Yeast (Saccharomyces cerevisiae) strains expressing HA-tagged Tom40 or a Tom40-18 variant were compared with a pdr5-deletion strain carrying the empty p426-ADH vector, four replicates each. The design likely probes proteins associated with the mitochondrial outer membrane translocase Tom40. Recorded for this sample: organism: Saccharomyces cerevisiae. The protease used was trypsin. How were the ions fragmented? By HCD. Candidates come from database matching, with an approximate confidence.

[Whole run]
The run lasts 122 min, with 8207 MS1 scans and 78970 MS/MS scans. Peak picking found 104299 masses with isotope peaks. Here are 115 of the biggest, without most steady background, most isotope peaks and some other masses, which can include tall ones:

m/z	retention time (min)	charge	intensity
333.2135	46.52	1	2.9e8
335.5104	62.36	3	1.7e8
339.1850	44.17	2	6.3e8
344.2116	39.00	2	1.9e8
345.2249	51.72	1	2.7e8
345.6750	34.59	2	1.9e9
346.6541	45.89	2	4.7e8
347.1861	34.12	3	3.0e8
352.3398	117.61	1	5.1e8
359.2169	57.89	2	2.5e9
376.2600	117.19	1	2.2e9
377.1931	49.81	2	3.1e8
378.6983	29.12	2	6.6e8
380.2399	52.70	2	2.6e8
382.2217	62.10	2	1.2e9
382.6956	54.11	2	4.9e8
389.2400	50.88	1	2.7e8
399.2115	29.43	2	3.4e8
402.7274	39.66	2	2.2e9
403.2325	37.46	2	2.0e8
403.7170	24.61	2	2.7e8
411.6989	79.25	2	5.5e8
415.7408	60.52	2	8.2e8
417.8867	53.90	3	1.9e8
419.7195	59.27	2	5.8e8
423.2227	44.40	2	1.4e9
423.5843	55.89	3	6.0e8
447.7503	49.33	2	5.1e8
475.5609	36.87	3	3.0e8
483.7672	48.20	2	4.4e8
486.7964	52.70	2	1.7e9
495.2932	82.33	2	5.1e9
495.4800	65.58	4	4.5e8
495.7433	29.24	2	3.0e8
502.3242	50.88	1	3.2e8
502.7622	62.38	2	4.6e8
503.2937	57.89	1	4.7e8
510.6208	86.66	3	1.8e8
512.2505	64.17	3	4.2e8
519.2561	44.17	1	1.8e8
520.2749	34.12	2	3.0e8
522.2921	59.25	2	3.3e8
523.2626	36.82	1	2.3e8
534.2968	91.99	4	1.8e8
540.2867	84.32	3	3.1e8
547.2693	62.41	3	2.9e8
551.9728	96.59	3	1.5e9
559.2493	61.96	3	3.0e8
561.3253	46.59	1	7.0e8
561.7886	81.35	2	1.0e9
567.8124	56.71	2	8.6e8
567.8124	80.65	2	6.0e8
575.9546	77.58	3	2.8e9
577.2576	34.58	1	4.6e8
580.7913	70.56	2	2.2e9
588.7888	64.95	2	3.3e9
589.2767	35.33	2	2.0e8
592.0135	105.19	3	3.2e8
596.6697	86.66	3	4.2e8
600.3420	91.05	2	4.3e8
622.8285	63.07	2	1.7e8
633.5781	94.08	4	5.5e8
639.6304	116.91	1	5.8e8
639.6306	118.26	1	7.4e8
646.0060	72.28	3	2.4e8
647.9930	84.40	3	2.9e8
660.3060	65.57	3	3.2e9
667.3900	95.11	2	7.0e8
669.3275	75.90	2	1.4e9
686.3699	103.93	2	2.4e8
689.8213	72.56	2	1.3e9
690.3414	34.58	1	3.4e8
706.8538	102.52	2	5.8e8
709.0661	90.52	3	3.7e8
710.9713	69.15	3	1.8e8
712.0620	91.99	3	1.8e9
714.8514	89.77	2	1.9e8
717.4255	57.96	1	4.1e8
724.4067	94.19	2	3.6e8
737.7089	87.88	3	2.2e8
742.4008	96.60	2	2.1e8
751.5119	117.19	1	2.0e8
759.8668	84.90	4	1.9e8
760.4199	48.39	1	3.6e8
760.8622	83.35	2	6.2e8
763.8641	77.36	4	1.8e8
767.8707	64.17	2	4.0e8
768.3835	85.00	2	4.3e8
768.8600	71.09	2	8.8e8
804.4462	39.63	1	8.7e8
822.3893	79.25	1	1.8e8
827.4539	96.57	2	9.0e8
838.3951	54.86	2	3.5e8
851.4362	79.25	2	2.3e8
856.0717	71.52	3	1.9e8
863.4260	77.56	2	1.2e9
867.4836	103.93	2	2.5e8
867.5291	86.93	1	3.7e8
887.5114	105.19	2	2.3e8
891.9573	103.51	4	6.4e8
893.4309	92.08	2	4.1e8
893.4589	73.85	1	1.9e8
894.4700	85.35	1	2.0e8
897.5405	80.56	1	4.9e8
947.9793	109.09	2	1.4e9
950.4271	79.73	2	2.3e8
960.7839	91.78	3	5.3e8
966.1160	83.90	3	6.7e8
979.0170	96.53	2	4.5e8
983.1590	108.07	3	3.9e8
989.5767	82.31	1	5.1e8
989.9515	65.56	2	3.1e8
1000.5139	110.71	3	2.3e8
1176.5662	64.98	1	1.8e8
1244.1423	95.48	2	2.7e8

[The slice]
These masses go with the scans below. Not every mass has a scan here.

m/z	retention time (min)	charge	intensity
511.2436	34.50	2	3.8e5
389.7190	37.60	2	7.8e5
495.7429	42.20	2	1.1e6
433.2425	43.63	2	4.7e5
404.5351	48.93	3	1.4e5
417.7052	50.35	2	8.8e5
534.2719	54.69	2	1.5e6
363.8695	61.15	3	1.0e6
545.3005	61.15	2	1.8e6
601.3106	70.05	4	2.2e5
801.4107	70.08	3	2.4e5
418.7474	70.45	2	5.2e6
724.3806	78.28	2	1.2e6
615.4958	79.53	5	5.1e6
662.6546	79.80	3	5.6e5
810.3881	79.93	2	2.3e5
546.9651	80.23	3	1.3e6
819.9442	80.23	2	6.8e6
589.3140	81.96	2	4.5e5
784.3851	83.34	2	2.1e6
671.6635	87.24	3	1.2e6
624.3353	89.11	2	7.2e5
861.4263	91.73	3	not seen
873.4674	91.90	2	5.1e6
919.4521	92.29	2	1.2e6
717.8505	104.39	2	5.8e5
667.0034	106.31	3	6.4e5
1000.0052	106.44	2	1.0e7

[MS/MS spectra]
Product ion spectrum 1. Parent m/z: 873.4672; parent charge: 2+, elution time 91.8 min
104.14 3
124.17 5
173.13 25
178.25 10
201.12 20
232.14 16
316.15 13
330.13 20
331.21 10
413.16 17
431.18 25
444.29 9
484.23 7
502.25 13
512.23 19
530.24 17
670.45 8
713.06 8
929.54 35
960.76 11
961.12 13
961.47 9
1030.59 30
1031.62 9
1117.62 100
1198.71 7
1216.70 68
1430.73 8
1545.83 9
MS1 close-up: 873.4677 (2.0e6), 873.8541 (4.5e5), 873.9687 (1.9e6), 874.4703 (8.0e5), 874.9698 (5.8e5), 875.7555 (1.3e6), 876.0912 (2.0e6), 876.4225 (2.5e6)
Identified fragments: y2 +GR 232.14; y3 +V 331.21; y4 +I 444.29; y6 +II 670.45; y9 +GSD 929.54; y10 +T 1030.59; y11 +S 1117.62; y12 +V 1216.70; y15 +DDV 1545.83; b2 +TV 201.12; b3 +D 316.15; b4 +D 431.18; b5 +V 530.24; b4-H2O 413.16; b5-H2O 512.23; a2 173.13; a5 502.25; int VDD 330.13
Possible peptides:
1) TVDDVVSTGSDIIIVGR (99%)

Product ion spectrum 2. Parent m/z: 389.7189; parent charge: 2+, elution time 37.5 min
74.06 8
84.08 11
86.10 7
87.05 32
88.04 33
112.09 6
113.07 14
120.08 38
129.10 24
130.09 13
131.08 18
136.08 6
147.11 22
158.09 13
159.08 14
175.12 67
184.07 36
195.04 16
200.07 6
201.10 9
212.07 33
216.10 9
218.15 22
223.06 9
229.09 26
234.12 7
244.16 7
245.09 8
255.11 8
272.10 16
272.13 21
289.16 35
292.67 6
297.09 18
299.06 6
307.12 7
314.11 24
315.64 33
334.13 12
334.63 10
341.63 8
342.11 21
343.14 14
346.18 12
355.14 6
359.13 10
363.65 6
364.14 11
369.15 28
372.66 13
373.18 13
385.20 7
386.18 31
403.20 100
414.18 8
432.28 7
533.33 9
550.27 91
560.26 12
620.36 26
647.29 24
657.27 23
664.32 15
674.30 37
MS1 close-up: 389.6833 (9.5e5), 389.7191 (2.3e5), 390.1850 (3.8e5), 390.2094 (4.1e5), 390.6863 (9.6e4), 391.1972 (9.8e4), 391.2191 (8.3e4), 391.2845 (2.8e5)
Identified fragments: y1 +K 147.11; y2 +A 218.15; y4 +TI 432.28; y5 +T 533.33; y6 +S 620.36; b2 +GT 159.08; y1-H2O 129.10; y1-NH3 130.09; a2 131.08; immonium T 74.06; immonium K-NH3 84.08; immonium L/I 86.10
Possible peptides:
1) GTSTTIAK (90%)

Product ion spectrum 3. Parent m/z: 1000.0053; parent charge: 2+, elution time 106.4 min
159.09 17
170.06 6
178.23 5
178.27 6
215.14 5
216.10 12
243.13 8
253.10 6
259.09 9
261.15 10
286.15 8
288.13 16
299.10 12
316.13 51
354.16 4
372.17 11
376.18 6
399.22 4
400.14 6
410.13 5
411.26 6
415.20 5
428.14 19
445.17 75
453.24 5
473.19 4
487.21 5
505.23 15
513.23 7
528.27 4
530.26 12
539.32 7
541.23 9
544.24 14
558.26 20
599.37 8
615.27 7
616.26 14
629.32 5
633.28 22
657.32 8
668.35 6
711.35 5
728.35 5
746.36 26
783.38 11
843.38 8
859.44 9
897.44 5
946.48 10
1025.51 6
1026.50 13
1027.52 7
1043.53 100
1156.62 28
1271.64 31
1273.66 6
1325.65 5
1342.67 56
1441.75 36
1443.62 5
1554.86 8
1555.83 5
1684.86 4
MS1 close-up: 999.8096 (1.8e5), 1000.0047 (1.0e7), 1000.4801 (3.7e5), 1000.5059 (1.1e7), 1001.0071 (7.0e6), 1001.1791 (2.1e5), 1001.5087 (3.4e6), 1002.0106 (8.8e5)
Identified fragments: y2 +NK 261.15; y3 +D 376.18; y4 +E 505.23; y5 +Q 633.28; y6 +L 746.36; y7 +L 859.44; y8 +S 946.48; y9 +P 1043.53; y10 +L 1156.62; y11 +D 1271.64; y12 +A 1342.67; y13 +V 1441.75; b2 +WE 316.13; b3 +E 445.17; b4 +I 558.26; b5 +V 657.32; b6 +A 728.35; b7 +D 843.38; y4-H2O 487.21; y5-H2O 615.27; y5-NH3 616.26; y9-H2O 1025.51; y9-NH3 1026.50; y12-NH3 1325.65; a2 288.13; int EI-CO 215.14; int EI 243.13; int EE 259.09; int EEI-H2O 354.16; int EEI 372.17; int IVAD 399.22; int LPSL 411.26; int PSLLQ 539.32; immonium W 159.09
Possible peptides:
1) WEEIVADLPSLLQEDNK (99%)

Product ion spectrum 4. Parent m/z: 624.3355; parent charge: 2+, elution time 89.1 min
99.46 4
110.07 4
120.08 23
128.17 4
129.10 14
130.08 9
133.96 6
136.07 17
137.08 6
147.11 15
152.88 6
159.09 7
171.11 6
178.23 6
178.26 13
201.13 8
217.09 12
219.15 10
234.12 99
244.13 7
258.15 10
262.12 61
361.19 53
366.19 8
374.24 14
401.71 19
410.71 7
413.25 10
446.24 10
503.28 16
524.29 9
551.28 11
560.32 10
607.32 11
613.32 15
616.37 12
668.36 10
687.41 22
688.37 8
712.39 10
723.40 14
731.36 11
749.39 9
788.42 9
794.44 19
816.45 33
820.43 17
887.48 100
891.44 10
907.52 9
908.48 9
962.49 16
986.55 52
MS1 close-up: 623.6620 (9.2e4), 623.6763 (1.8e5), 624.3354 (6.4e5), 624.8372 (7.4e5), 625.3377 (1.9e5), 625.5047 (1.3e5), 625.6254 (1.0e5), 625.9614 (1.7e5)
Identified fragments: y1 +K 147.11; y3 +VQ 374.24; y4 +E 503.28; y5 +L 616.37; y6 +A 687.41; y7 +E 816.45; y8 +A 887.48; y9 +V 986.55; b2 +NF 262.12; b3 +V 361.19; y1-H2O 129.10; y1-NH3 130.08; a2 234.12; int VA 171.11; immonium F 120.08
Possible peptides:
1) NFVAEALEVQK (99%)

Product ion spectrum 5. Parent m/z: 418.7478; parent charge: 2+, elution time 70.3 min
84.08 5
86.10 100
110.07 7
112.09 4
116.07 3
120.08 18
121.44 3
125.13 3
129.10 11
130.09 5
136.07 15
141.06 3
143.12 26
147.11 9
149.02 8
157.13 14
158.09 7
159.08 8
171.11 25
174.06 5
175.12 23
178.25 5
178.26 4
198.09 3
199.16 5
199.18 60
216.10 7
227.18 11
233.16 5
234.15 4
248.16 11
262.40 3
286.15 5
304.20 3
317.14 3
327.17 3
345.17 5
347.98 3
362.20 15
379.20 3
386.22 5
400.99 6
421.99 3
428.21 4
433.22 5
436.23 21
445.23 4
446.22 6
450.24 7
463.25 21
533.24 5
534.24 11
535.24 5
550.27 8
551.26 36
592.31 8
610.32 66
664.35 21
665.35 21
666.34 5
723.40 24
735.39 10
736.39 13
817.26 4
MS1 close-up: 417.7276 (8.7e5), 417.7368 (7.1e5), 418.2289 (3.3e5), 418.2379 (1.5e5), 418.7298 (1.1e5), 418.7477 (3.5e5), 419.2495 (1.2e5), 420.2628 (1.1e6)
Identified fragments: y1 +K 147.11; y2 +T 248.16; y3 +N 362.20; y4 +T 463.25; y5 +F 610.32; y6 +L 723.40; b2 +IL 227.18; y1-H2O 129.10; y1-NH3 130.09; y4-NH3 446.22; y5-H2O 592.31; a2 199.18; int TN-H2O 198.09; int TN 216.10; int TNT 317.14; immonium K-NH3 84.08; immonium L/I 86.10; immonium F 120.08
Possible peptides:
1) ILFTNTK (99%)

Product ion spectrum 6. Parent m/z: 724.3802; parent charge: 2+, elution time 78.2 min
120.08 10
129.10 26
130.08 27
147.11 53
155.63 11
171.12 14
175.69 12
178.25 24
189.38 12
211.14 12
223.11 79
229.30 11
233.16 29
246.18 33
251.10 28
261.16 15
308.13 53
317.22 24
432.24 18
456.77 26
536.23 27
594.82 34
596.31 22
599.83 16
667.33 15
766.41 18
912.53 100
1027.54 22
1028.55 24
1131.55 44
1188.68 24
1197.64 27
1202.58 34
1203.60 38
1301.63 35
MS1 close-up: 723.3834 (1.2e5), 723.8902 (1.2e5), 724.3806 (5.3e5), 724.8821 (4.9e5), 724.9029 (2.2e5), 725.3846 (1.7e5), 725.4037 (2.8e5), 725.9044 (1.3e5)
Identified fragments: y1 +K 147.11; y2 +V 246.18; y3 +A 317.22; y4 +D 432.24; y8 912.53; y8++ 456.77; y9 +D 1027.54; y11 +GL 1197.64; b2 +SY 251.10; b3 +G 308.13; b5 +LD 536.23; b10 1131.55; b11 +A 1202.58; b12 +V 1301.63; y1-H2O 129.10; y1-NH3 130.08; a2 223.11; int PNRID 596.31; y9 M+1 1028.55
Possible peptides:
1) SYGLDPNRIDAVK (99%)

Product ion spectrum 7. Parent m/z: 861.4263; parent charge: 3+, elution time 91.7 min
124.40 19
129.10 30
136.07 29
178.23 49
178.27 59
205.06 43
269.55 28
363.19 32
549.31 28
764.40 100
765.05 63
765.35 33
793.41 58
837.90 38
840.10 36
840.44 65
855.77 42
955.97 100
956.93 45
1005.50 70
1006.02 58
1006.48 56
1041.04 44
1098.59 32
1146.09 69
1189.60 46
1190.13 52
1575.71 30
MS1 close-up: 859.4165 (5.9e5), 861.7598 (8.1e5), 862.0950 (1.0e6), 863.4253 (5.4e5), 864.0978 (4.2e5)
Identified fragments: y3 +SEK 363.19; y14 1575.71; y15++ +V 837.90; y17++ +HV 955.97; y18++ +V 1005.50; y19++ +A 1041.04; y21++ +PL 1146.09; y21+++ 764.40; y22++ +S 1189.60; y22+++ 793.41; b2 +GM[Oxidation] 205.06; y1-H2O 129.10
Possible peptides:
1) GM[Oxidation]SPLAVHVVNVLGGREEDGWSEK (90%)

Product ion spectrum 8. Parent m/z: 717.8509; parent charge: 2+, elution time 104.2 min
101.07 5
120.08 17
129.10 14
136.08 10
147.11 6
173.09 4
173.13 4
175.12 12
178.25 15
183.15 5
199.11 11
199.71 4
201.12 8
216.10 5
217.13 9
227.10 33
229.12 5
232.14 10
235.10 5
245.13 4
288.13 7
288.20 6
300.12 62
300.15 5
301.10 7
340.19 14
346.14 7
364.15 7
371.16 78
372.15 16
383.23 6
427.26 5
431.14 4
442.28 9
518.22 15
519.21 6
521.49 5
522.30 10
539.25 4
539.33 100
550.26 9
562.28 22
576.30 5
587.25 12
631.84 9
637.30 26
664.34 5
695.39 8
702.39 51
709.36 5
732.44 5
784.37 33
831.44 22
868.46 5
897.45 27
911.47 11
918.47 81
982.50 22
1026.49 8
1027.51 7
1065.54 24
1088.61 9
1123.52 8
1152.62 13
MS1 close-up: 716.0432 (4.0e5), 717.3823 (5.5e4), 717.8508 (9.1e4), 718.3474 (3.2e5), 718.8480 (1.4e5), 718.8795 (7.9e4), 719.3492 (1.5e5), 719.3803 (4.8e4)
Identified fragments: y1 +K 147.11; y5 550.26; y6 +S 637.30; y7 +F 784.37; y8 +L 897.45; y9 +E 1026.49; y10++ +P 562.28; y1-H2O 129.10; immonium Q 101.07; immonium F 120.08
Possible peptides:
1) [-17.0265]-QSIPELFSGAC[+71.0371]TK (90%)

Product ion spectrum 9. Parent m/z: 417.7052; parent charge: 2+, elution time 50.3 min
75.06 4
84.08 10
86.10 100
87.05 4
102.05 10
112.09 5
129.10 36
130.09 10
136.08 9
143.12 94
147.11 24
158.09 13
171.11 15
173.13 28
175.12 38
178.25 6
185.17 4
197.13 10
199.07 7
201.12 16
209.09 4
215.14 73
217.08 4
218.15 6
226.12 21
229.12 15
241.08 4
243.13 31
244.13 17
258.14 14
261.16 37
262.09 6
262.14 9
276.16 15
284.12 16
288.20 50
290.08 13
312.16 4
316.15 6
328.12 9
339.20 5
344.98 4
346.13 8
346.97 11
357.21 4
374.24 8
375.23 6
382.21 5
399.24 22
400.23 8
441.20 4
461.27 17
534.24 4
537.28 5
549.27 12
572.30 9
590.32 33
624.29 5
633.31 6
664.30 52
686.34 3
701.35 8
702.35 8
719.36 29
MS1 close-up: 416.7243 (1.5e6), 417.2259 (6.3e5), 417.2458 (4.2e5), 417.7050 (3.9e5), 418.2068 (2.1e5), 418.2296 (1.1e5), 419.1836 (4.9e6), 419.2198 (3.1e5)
Identified fragments: y1 +K 147.11; y2 +E 276.16; y3 +V 375.23; y4 +C[+71.0371] 549.27; y5 +D 664.30; b2 +GI 171.11; y1-H2O 129.10; y1-NH3 130.09; y3-H2O 357.21; a2 143.12; a3 258.14; immonium K-NH3 84.08; immonium L/I 86.10; immonium E 102.05
Possible peptides:
1) GIDC[+71.0371]VEK (90%)

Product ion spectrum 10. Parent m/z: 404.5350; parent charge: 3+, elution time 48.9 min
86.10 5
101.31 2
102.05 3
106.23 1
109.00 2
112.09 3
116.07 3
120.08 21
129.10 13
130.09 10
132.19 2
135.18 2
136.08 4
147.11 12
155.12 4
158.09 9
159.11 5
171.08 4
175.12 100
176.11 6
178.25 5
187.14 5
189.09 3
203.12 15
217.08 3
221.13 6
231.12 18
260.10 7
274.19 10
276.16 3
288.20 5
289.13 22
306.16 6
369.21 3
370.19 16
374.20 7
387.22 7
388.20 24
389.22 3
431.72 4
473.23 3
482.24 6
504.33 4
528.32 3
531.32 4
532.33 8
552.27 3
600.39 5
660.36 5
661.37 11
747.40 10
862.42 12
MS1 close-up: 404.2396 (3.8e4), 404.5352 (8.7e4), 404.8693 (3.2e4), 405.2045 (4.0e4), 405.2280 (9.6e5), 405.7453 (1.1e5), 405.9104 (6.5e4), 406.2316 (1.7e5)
Identified fragments: y1 +R 175.12; y2 +V 274.19; y4 +EK 531.32; y5 +E 660.36; y6 +S 747.40; y6++ 374.20; y7 +D 862.42; y7++ 431.72; y8++ +T 482.24; y1-NH3 158.09; y8-H2O++ 473.23; b2-H2O 231.12; a2 221.13; int TD-CO 189.09; int TD 217.08; immonium E 102.05; immonium R-NH3 112.09; immonium F 120.08
Possible peptides:
1) FTTDSEEKVR (99%)

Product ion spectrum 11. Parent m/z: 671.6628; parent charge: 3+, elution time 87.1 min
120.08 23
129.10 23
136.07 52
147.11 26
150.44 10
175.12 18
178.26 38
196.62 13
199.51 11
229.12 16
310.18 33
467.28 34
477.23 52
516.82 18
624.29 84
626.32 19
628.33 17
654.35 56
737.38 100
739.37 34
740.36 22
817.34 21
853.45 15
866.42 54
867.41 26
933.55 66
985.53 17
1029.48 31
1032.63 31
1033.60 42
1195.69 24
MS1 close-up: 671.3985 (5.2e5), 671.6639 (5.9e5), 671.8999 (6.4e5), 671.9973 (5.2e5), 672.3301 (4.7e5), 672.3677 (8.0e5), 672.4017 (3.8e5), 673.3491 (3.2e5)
Identified fragments: y1 +R 175.12; y4 +C[+71.0371]GA 477.23; y5 +F 624.29; y6 +L 737.38; y7 +E 866.42; y8 +Y 1029.48; b6 628.33; b7-H2O 739.37; b7-NH3 740.36; immonium F 120.08; immonium Y 136.07
Possible peptides:
1) EAIEKGEINYELFC[+71.0371]GAR (90%)

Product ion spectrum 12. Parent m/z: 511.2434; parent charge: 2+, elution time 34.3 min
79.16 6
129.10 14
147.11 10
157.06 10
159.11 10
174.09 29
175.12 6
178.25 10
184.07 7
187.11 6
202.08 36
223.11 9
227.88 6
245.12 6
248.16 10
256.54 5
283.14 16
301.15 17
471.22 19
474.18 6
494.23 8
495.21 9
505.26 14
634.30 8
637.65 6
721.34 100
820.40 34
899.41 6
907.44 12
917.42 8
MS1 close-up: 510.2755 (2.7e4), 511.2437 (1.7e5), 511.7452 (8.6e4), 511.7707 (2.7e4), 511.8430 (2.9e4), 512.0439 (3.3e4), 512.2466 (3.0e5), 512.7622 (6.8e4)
Identified fragments: y1 +K 147.11; y2 +T 248.16; y4 +QE 505.26; y5 +E 634.30; y6 +S 721.34; y7 +V 820.40; y8 +S 907.44; b2 +NS 202.08; b3 +V 301.15; y1-H2O 129.10; b2-H2O 184.07; b3-H2O 283.14; a2 174.09; int SV-CO 159.11; int SV 187.11; int SEQE 474.18
Possible peptides:
1) NSVSEQETK (99%)

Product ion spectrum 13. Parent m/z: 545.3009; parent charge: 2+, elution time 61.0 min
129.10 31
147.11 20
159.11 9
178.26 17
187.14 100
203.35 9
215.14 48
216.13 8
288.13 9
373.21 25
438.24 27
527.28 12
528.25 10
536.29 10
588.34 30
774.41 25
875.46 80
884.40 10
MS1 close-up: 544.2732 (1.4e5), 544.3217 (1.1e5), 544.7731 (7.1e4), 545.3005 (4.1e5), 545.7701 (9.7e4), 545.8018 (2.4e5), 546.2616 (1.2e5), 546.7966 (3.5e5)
Identified fragments: y1 +K 147.11; y3 +PE 373.21; y5 +SK 588.34; y6 +W 774.41; y7 +T 875.46; y7++ 438.24; b2 +TL 215.14; y1-H2O 129.10; a2 187.14; precursor-H2O++ 536.29; int SK 216.13; int TW 288.13
Possible peptides:
1) TLTWSKPEK (99%)

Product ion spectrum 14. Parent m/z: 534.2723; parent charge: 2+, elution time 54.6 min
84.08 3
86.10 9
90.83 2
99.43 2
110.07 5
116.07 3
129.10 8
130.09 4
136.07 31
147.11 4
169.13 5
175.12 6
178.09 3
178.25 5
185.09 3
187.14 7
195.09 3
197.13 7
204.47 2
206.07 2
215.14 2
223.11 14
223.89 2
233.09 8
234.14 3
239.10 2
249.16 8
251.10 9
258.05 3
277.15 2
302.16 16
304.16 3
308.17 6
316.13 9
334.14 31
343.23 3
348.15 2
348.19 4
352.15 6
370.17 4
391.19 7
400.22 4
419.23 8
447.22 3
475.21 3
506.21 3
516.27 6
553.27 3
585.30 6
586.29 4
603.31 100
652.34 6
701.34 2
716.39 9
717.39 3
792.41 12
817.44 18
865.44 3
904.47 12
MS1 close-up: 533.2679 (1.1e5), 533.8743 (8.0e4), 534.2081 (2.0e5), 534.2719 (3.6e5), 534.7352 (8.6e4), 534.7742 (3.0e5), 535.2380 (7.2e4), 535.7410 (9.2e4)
Identified fragments: y1 +K 147.11; y2 +S 234.14; y3 +N 348.19; y4 +A 419.23; y6 +PS 603.31; y6++ 302.16; y7 +L 716.39; y8 +T 817.44; y9 +S 904.47; b2 +YS 251.10; b3 +T 352.15; y1-H2O 129.10; y1-NH3 130.09; y6-H2O 585.30; y6-NH3 586.29; y8-H2O++ 400.22; b2-H2O 233.09; b3-H2O 334.14; b4-H2O 447.22; a2 223.11; int PS 185.09; int TL-CO 187.14; int TL-H2O 197.13; int TL 215.14; int PSAN 370.17; immonium K-NH3 84.08; immonium L/I 86.10; immonium Y 136.07
Possible peptides:
1) YSTLPSANSK (99%)

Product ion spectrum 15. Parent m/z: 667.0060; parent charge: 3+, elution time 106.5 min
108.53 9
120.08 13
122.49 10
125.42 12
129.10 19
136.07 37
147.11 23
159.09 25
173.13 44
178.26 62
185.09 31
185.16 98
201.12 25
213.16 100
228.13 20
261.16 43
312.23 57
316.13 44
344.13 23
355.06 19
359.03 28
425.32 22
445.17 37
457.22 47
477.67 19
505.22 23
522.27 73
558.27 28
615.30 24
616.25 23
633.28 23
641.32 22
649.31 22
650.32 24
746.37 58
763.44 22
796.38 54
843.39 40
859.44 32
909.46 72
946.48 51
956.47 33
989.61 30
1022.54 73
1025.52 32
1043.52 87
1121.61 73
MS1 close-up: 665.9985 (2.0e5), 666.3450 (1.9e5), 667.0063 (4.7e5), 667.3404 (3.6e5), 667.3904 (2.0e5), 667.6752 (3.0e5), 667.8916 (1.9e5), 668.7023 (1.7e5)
The same neutral mass as scan 3, at another charge and at about the same time. Recurring here: that scan's b7, y2, y4, y5, y6, y7, y8 and y9.
Identified fragments: y1 +K 147.11; y2 +N 261.16; y4 +ED 505.22; y5 +Q 633.28; y6 +L 746.37; y7 +L 859.44; y8 +S 946.48; y9 +P 1043.52; y9++ 522.27; b2 +WE 316.13; b3 +E 445.17; b7 843.39; b8 +L 956.47; y1-H2O 129.10; y5-NH3 616.25; y9-H2O 1025.52; immonium W 159.09
Possible peptides:
1) WEEIVADLPSLLQEDNK (99%)

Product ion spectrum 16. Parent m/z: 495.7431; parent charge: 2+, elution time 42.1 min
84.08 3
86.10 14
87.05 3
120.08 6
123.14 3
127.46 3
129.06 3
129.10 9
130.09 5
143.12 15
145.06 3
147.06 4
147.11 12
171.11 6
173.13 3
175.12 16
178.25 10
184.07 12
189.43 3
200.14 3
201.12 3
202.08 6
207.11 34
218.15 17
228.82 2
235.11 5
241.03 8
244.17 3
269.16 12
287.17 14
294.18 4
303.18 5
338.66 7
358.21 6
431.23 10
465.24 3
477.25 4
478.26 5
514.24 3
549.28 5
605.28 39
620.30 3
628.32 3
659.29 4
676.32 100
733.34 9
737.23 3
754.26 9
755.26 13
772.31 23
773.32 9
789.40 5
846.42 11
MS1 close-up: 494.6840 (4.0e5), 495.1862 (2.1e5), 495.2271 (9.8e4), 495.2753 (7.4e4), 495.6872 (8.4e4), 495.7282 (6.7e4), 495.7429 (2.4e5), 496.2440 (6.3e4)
Identified fragments: y1 +R 175.12; y2 +Q 303.18; y3 +Q 431.23; y4 +C[+71.0371] 605.28; y5 +A 676.32; y5++ 338.66; y6 +I 789.40; y7 +G 846.42; b2 +GS 145.06; b3 +G 202.08; y5-NH3 659.29; b3-H2O 184.07; int GI-CO 143.12; int GI 171.11; immonium L/I 86.10
Possible peptides:
1) GSGIAC[+71.0371]QQR (90%)

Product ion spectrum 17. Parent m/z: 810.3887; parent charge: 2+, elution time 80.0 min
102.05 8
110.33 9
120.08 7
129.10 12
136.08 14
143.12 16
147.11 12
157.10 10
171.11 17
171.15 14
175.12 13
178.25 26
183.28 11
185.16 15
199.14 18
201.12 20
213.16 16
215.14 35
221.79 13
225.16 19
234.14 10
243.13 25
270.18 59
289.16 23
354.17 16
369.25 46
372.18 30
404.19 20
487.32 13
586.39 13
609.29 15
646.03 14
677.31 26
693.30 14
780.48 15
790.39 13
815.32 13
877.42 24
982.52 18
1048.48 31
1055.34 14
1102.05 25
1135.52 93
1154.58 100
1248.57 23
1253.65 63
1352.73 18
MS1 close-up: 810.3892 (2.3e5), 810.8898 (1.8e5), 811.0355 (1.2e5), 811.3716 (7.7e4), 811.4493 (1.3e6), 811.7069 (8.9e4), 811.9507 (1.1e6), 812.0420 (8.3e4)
Identified fragments: y1 +R 175.12; y2 +N 289.16; y3 +D 404.19; y5 +C[+71.0371]V 677.31; y6 +I 790.39; y7 +S 877.42; y9 +GN 1048.48; y10 +S 1135.52; b2 +EL 243.13; b3 +E 372.18; b3-H2O 354.17; a1 102.05; a2 215.14
Possible peptides:
1) ELEISGNSIC[+71.0371]VDNR (90%)

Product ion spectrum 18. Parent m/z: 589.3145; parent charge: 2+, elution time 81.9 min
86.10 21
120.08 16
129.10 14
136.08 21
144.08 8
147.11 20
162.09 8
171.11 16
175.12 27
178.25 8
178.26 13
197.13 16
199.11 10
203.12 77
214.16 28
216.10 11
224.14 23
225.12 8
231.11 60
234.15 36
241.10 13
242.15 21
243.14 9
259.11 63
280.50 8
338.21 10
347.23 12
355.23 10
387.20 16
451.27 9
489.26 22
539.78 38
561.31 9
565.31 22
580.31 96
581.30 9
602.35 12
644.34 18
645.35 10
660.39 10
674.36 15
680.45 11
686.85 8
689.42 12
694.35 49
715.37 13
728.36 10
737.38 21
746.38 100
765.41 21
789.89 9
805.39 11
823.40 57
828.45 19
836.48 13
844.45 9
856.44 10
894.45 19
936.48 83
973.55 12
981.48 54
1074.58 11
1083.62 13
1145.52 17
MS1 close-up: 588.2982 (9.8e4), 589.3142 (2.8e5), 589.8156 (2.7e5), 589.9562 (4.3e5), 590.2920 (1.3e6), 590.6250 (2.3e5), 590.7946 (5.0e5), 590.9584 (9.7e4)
Identified fragments: y1 +R 175.12; y3 +YL 451.27; y4 +N 565.31; y5 +E 694.35; y6 +E 823.40; y7 +L 936.48; b2 +QL 242.15; b3 +L 355.23; y6-H2O 805.39; b2-H2O 224.14; b2-NH3 225.12; a2 214.16; precursor-H2O++ 580.31; immonium L/I 86.10; immonium Y 136.08
Possible peptides:
1) QLLEENYLR (99%)

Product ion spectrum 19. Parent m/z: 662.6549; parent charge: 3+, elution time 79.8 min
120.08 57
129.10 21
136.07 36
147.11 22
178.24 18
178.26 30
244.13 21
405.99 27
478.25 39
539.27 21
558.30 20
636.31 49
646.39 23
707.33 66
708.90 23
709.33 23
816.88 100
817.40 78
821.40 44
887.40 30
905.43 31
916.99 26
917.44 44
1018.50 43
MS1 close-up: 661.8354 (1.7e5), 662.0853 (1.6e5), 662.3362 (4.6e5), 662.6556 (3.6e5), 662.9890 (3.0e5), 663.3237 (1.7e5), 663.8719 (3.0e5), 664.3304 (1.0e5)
Identified fragments: y2 +PQ 244.13; y4 +PH 478.25; y6 +GT 636.31; y8 +NA 821.40; b6 707.33; b8 +PT 905.43; b9 +L 1018.50; b8-H2O 887.40; immonium F 120.08; immonium Y 136.07
Possible peptides:
1) YFTHASPTLFNAGTPHPQ (90%)

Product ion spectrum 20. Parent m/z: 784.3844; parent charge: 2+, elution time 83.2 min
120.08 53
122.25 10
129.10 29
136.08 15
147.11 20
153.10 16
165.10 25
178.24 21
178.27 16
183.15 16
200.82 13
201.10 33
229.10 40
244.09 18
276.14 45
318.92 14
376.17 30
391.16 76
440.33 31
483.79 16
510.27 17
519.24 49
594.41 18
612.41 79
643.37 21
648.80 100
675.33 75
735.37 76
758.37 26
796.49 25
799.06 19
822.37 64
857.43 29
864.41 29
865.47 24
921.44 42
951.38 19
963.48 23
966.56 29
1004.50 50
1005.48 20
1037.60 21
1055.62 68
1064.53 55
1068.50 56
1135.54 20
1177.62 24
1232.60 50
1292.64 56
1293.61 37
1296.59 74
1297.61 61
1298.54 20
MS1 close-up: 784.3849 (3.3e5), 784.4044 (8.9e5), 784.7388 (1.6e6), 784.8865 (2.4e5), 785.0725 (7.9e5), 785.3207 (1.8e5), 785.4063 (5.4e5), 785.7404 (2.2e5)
Identified fragments: y1 +K 147.11; y6 735.37; y7 +E 864.41; y8 +V 963.48; y9 +T 1064.53; y10 +I 1177.62; y11 +D 1292.64; b3 +FQD 391.16; y1-H2O 129.10; immonium F 120.08
Possible peptides:
1) FQDITVEPQSFEK (99%)

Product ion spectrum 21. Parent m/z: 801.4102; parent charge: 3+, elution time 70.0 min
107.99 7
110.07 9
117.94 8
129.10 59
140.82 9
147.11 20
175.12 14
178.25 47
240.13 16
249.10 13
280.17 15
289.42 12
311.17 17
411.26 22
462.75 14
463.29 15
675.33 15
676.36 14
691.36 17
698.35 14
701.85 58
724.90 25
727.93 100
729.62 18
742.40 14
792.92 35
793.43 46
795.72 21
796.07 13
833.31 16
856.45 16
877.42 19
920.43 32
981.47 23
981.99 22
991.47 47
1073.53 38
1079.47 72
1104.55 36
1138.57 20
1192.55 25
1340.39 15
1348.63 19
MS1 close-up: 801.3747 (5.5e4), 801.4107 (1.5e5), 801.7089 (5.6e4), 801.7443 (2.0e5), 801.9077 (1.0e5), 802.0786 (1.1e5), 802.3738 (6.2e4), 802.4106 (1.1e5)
Identified fragments: y1 +K 147.11; y6 691.36; y8 +ND 920.43; y9 +A 991.47; y10 +L 1104.55; y18++ 981.47; y20++ +AI 1073.53; b7 742.40; b8 +N 856.45; y1-H2O 129.10; b2-NH3 240.13; b3-NH3 311.17; precursor-NH3+++ 795.72
Possible peptides:
1) KQAIETANKADQLANDTENSLK (90%)
Likely co-fragmented peptide: ISPLLSDSNASSQQR [z=2] - y1 175.12; b4 411.26; y8 877.42; y10 1079.47; y11 1192.55

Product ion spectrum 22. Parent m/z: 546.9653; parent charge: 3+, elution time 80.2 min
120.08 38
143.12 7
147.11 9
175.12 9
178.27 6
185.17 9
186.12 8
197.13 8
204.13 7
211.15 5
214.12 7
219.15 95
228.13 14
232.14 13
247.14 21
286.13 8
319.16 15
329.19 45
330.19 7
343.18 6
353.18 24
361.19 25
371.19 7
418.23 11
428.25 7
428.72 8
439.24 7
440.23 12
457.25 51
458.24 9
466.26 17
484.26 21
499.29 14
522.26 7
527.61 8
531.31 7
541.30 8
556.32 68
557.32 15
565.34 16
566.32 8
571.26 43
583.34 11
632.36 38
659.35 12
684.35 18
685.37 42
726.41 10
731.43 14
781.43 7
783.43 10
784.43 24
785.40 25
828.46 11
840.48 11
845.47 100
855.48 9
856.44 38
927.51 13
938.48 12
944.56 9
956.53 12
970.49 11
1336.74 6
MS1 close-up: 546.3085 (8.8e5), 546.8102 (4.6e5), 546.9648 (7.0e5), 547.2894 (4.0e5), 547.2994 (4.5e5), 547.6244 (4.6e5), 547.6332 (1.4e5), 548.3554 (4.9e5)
Identified fragments: y1 +R 175.12; y2 +G 232.14; y3 +P 329.19; y4 +Q 457.25; y5 +V 556.32; y7 +GL 726.41; y9 +GG 840.48; b8 856.44; b10 +GG 970.49; y4-H2O 439.24; precursor-NH3+++ 541.30; int GGL 228.13
Possible peptides:
1) EVQLVETGGGLVQPGR (99%)

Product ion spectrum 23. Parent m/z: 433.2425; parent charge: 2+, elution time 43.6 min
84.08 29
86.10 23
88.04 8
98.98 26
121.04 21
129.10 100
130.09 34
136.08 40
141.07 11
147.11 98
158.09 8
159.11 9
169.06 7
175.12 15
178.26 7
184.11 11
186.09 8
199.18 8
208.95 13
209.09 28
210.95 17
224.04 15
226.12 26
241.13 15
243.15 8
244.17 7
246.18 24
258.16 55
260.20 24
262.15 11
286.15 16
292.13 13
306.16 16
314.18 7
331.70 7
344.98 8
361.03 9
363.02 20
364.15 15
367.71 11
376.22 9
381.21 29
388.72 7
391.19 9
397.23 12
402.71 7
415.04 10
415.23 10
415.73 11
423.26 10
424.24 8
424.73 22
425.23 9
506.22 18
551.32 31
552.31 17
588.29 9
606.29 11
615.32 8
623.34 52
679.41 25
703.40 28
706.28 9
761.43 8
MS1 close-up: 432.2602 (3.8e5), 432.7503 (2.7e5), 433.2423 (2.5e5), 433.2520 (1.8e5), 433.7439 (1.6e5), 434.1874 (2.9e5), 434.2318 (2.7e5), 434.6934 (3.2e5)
Identified fragments: y1 +K 147.11; y2 +L 260.20; y3 +Y 423.26; y5 +AE 623.34; y6++ +K 376.22; b2 +NK 243.15; b3 +A 314.18; b5 +EY 606.29; y1-H2O 129.10; y1-NH3 130.09; y6-NH3++ 367.71; b2-NH3 226.12; precursor-H2O++ 424.24; precursor-NH3++ 424.73; int AEY 364.15; immonium K-NH3 84.08; immonium L/I 86.10; immonium Y 136.08
Possible peptides:
1) NKAEYLK (99%)

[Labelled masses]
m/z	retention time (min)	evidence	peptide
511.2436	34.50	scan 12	NSVSEQETK
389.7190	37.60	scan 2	GTSTTIAK
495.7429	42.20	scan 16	GSGIAC[+71.0371]QQR
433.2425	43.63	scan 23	NKAEYLK
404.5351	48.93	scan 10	FTTDSEEKVR
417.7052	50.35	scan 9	GIDC[+71.0371]VEK
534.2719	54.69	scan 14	YSTLPSANSK
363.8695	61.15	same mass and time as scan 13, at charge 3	TLTWSKPEK
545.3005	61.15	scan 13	TLTWSKPEK
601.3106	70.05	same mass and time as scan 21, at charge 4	KQAIETANKADQLANDTENSLK
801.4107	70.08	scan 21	KQAIETANKADQLANDTENSLK
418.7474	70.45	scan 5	ILFTNTK
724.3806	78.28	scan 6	SYGLDPNRIDAVK
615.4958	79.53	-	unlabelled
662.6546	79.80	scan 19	YFTHASPTLFNAGTPHPQ
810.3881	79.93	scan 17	ELEISGNSIC[+71.0371]VDNR
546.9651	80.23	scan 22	EVQLVETGGGLVQPGR
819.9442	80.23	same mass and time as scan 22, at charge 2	EVQLVETGGGLVQPGR
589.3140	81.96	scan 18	QLLEENYLR
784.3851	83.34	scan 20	FQDITVEPQSFEK
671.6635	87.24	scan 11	EAIEKGEINYELFC[+71.0371]GAR
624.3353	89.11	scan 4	NFVAEALEVQK
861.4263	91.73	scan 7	GM[Oxidation]SPLAVHVVNVLGGREEDGWSEK
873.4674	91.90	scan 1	TVDDVVSTGSDIIIVGR
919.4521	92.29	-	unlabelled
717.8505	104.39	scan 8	[-17.0265]-QSIPELFSGAC[+71.0371]TK
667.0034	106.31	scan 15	WEEIVADLPSLLQEDNK
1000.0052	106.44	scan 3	WEEIVADLPSLLQEDNK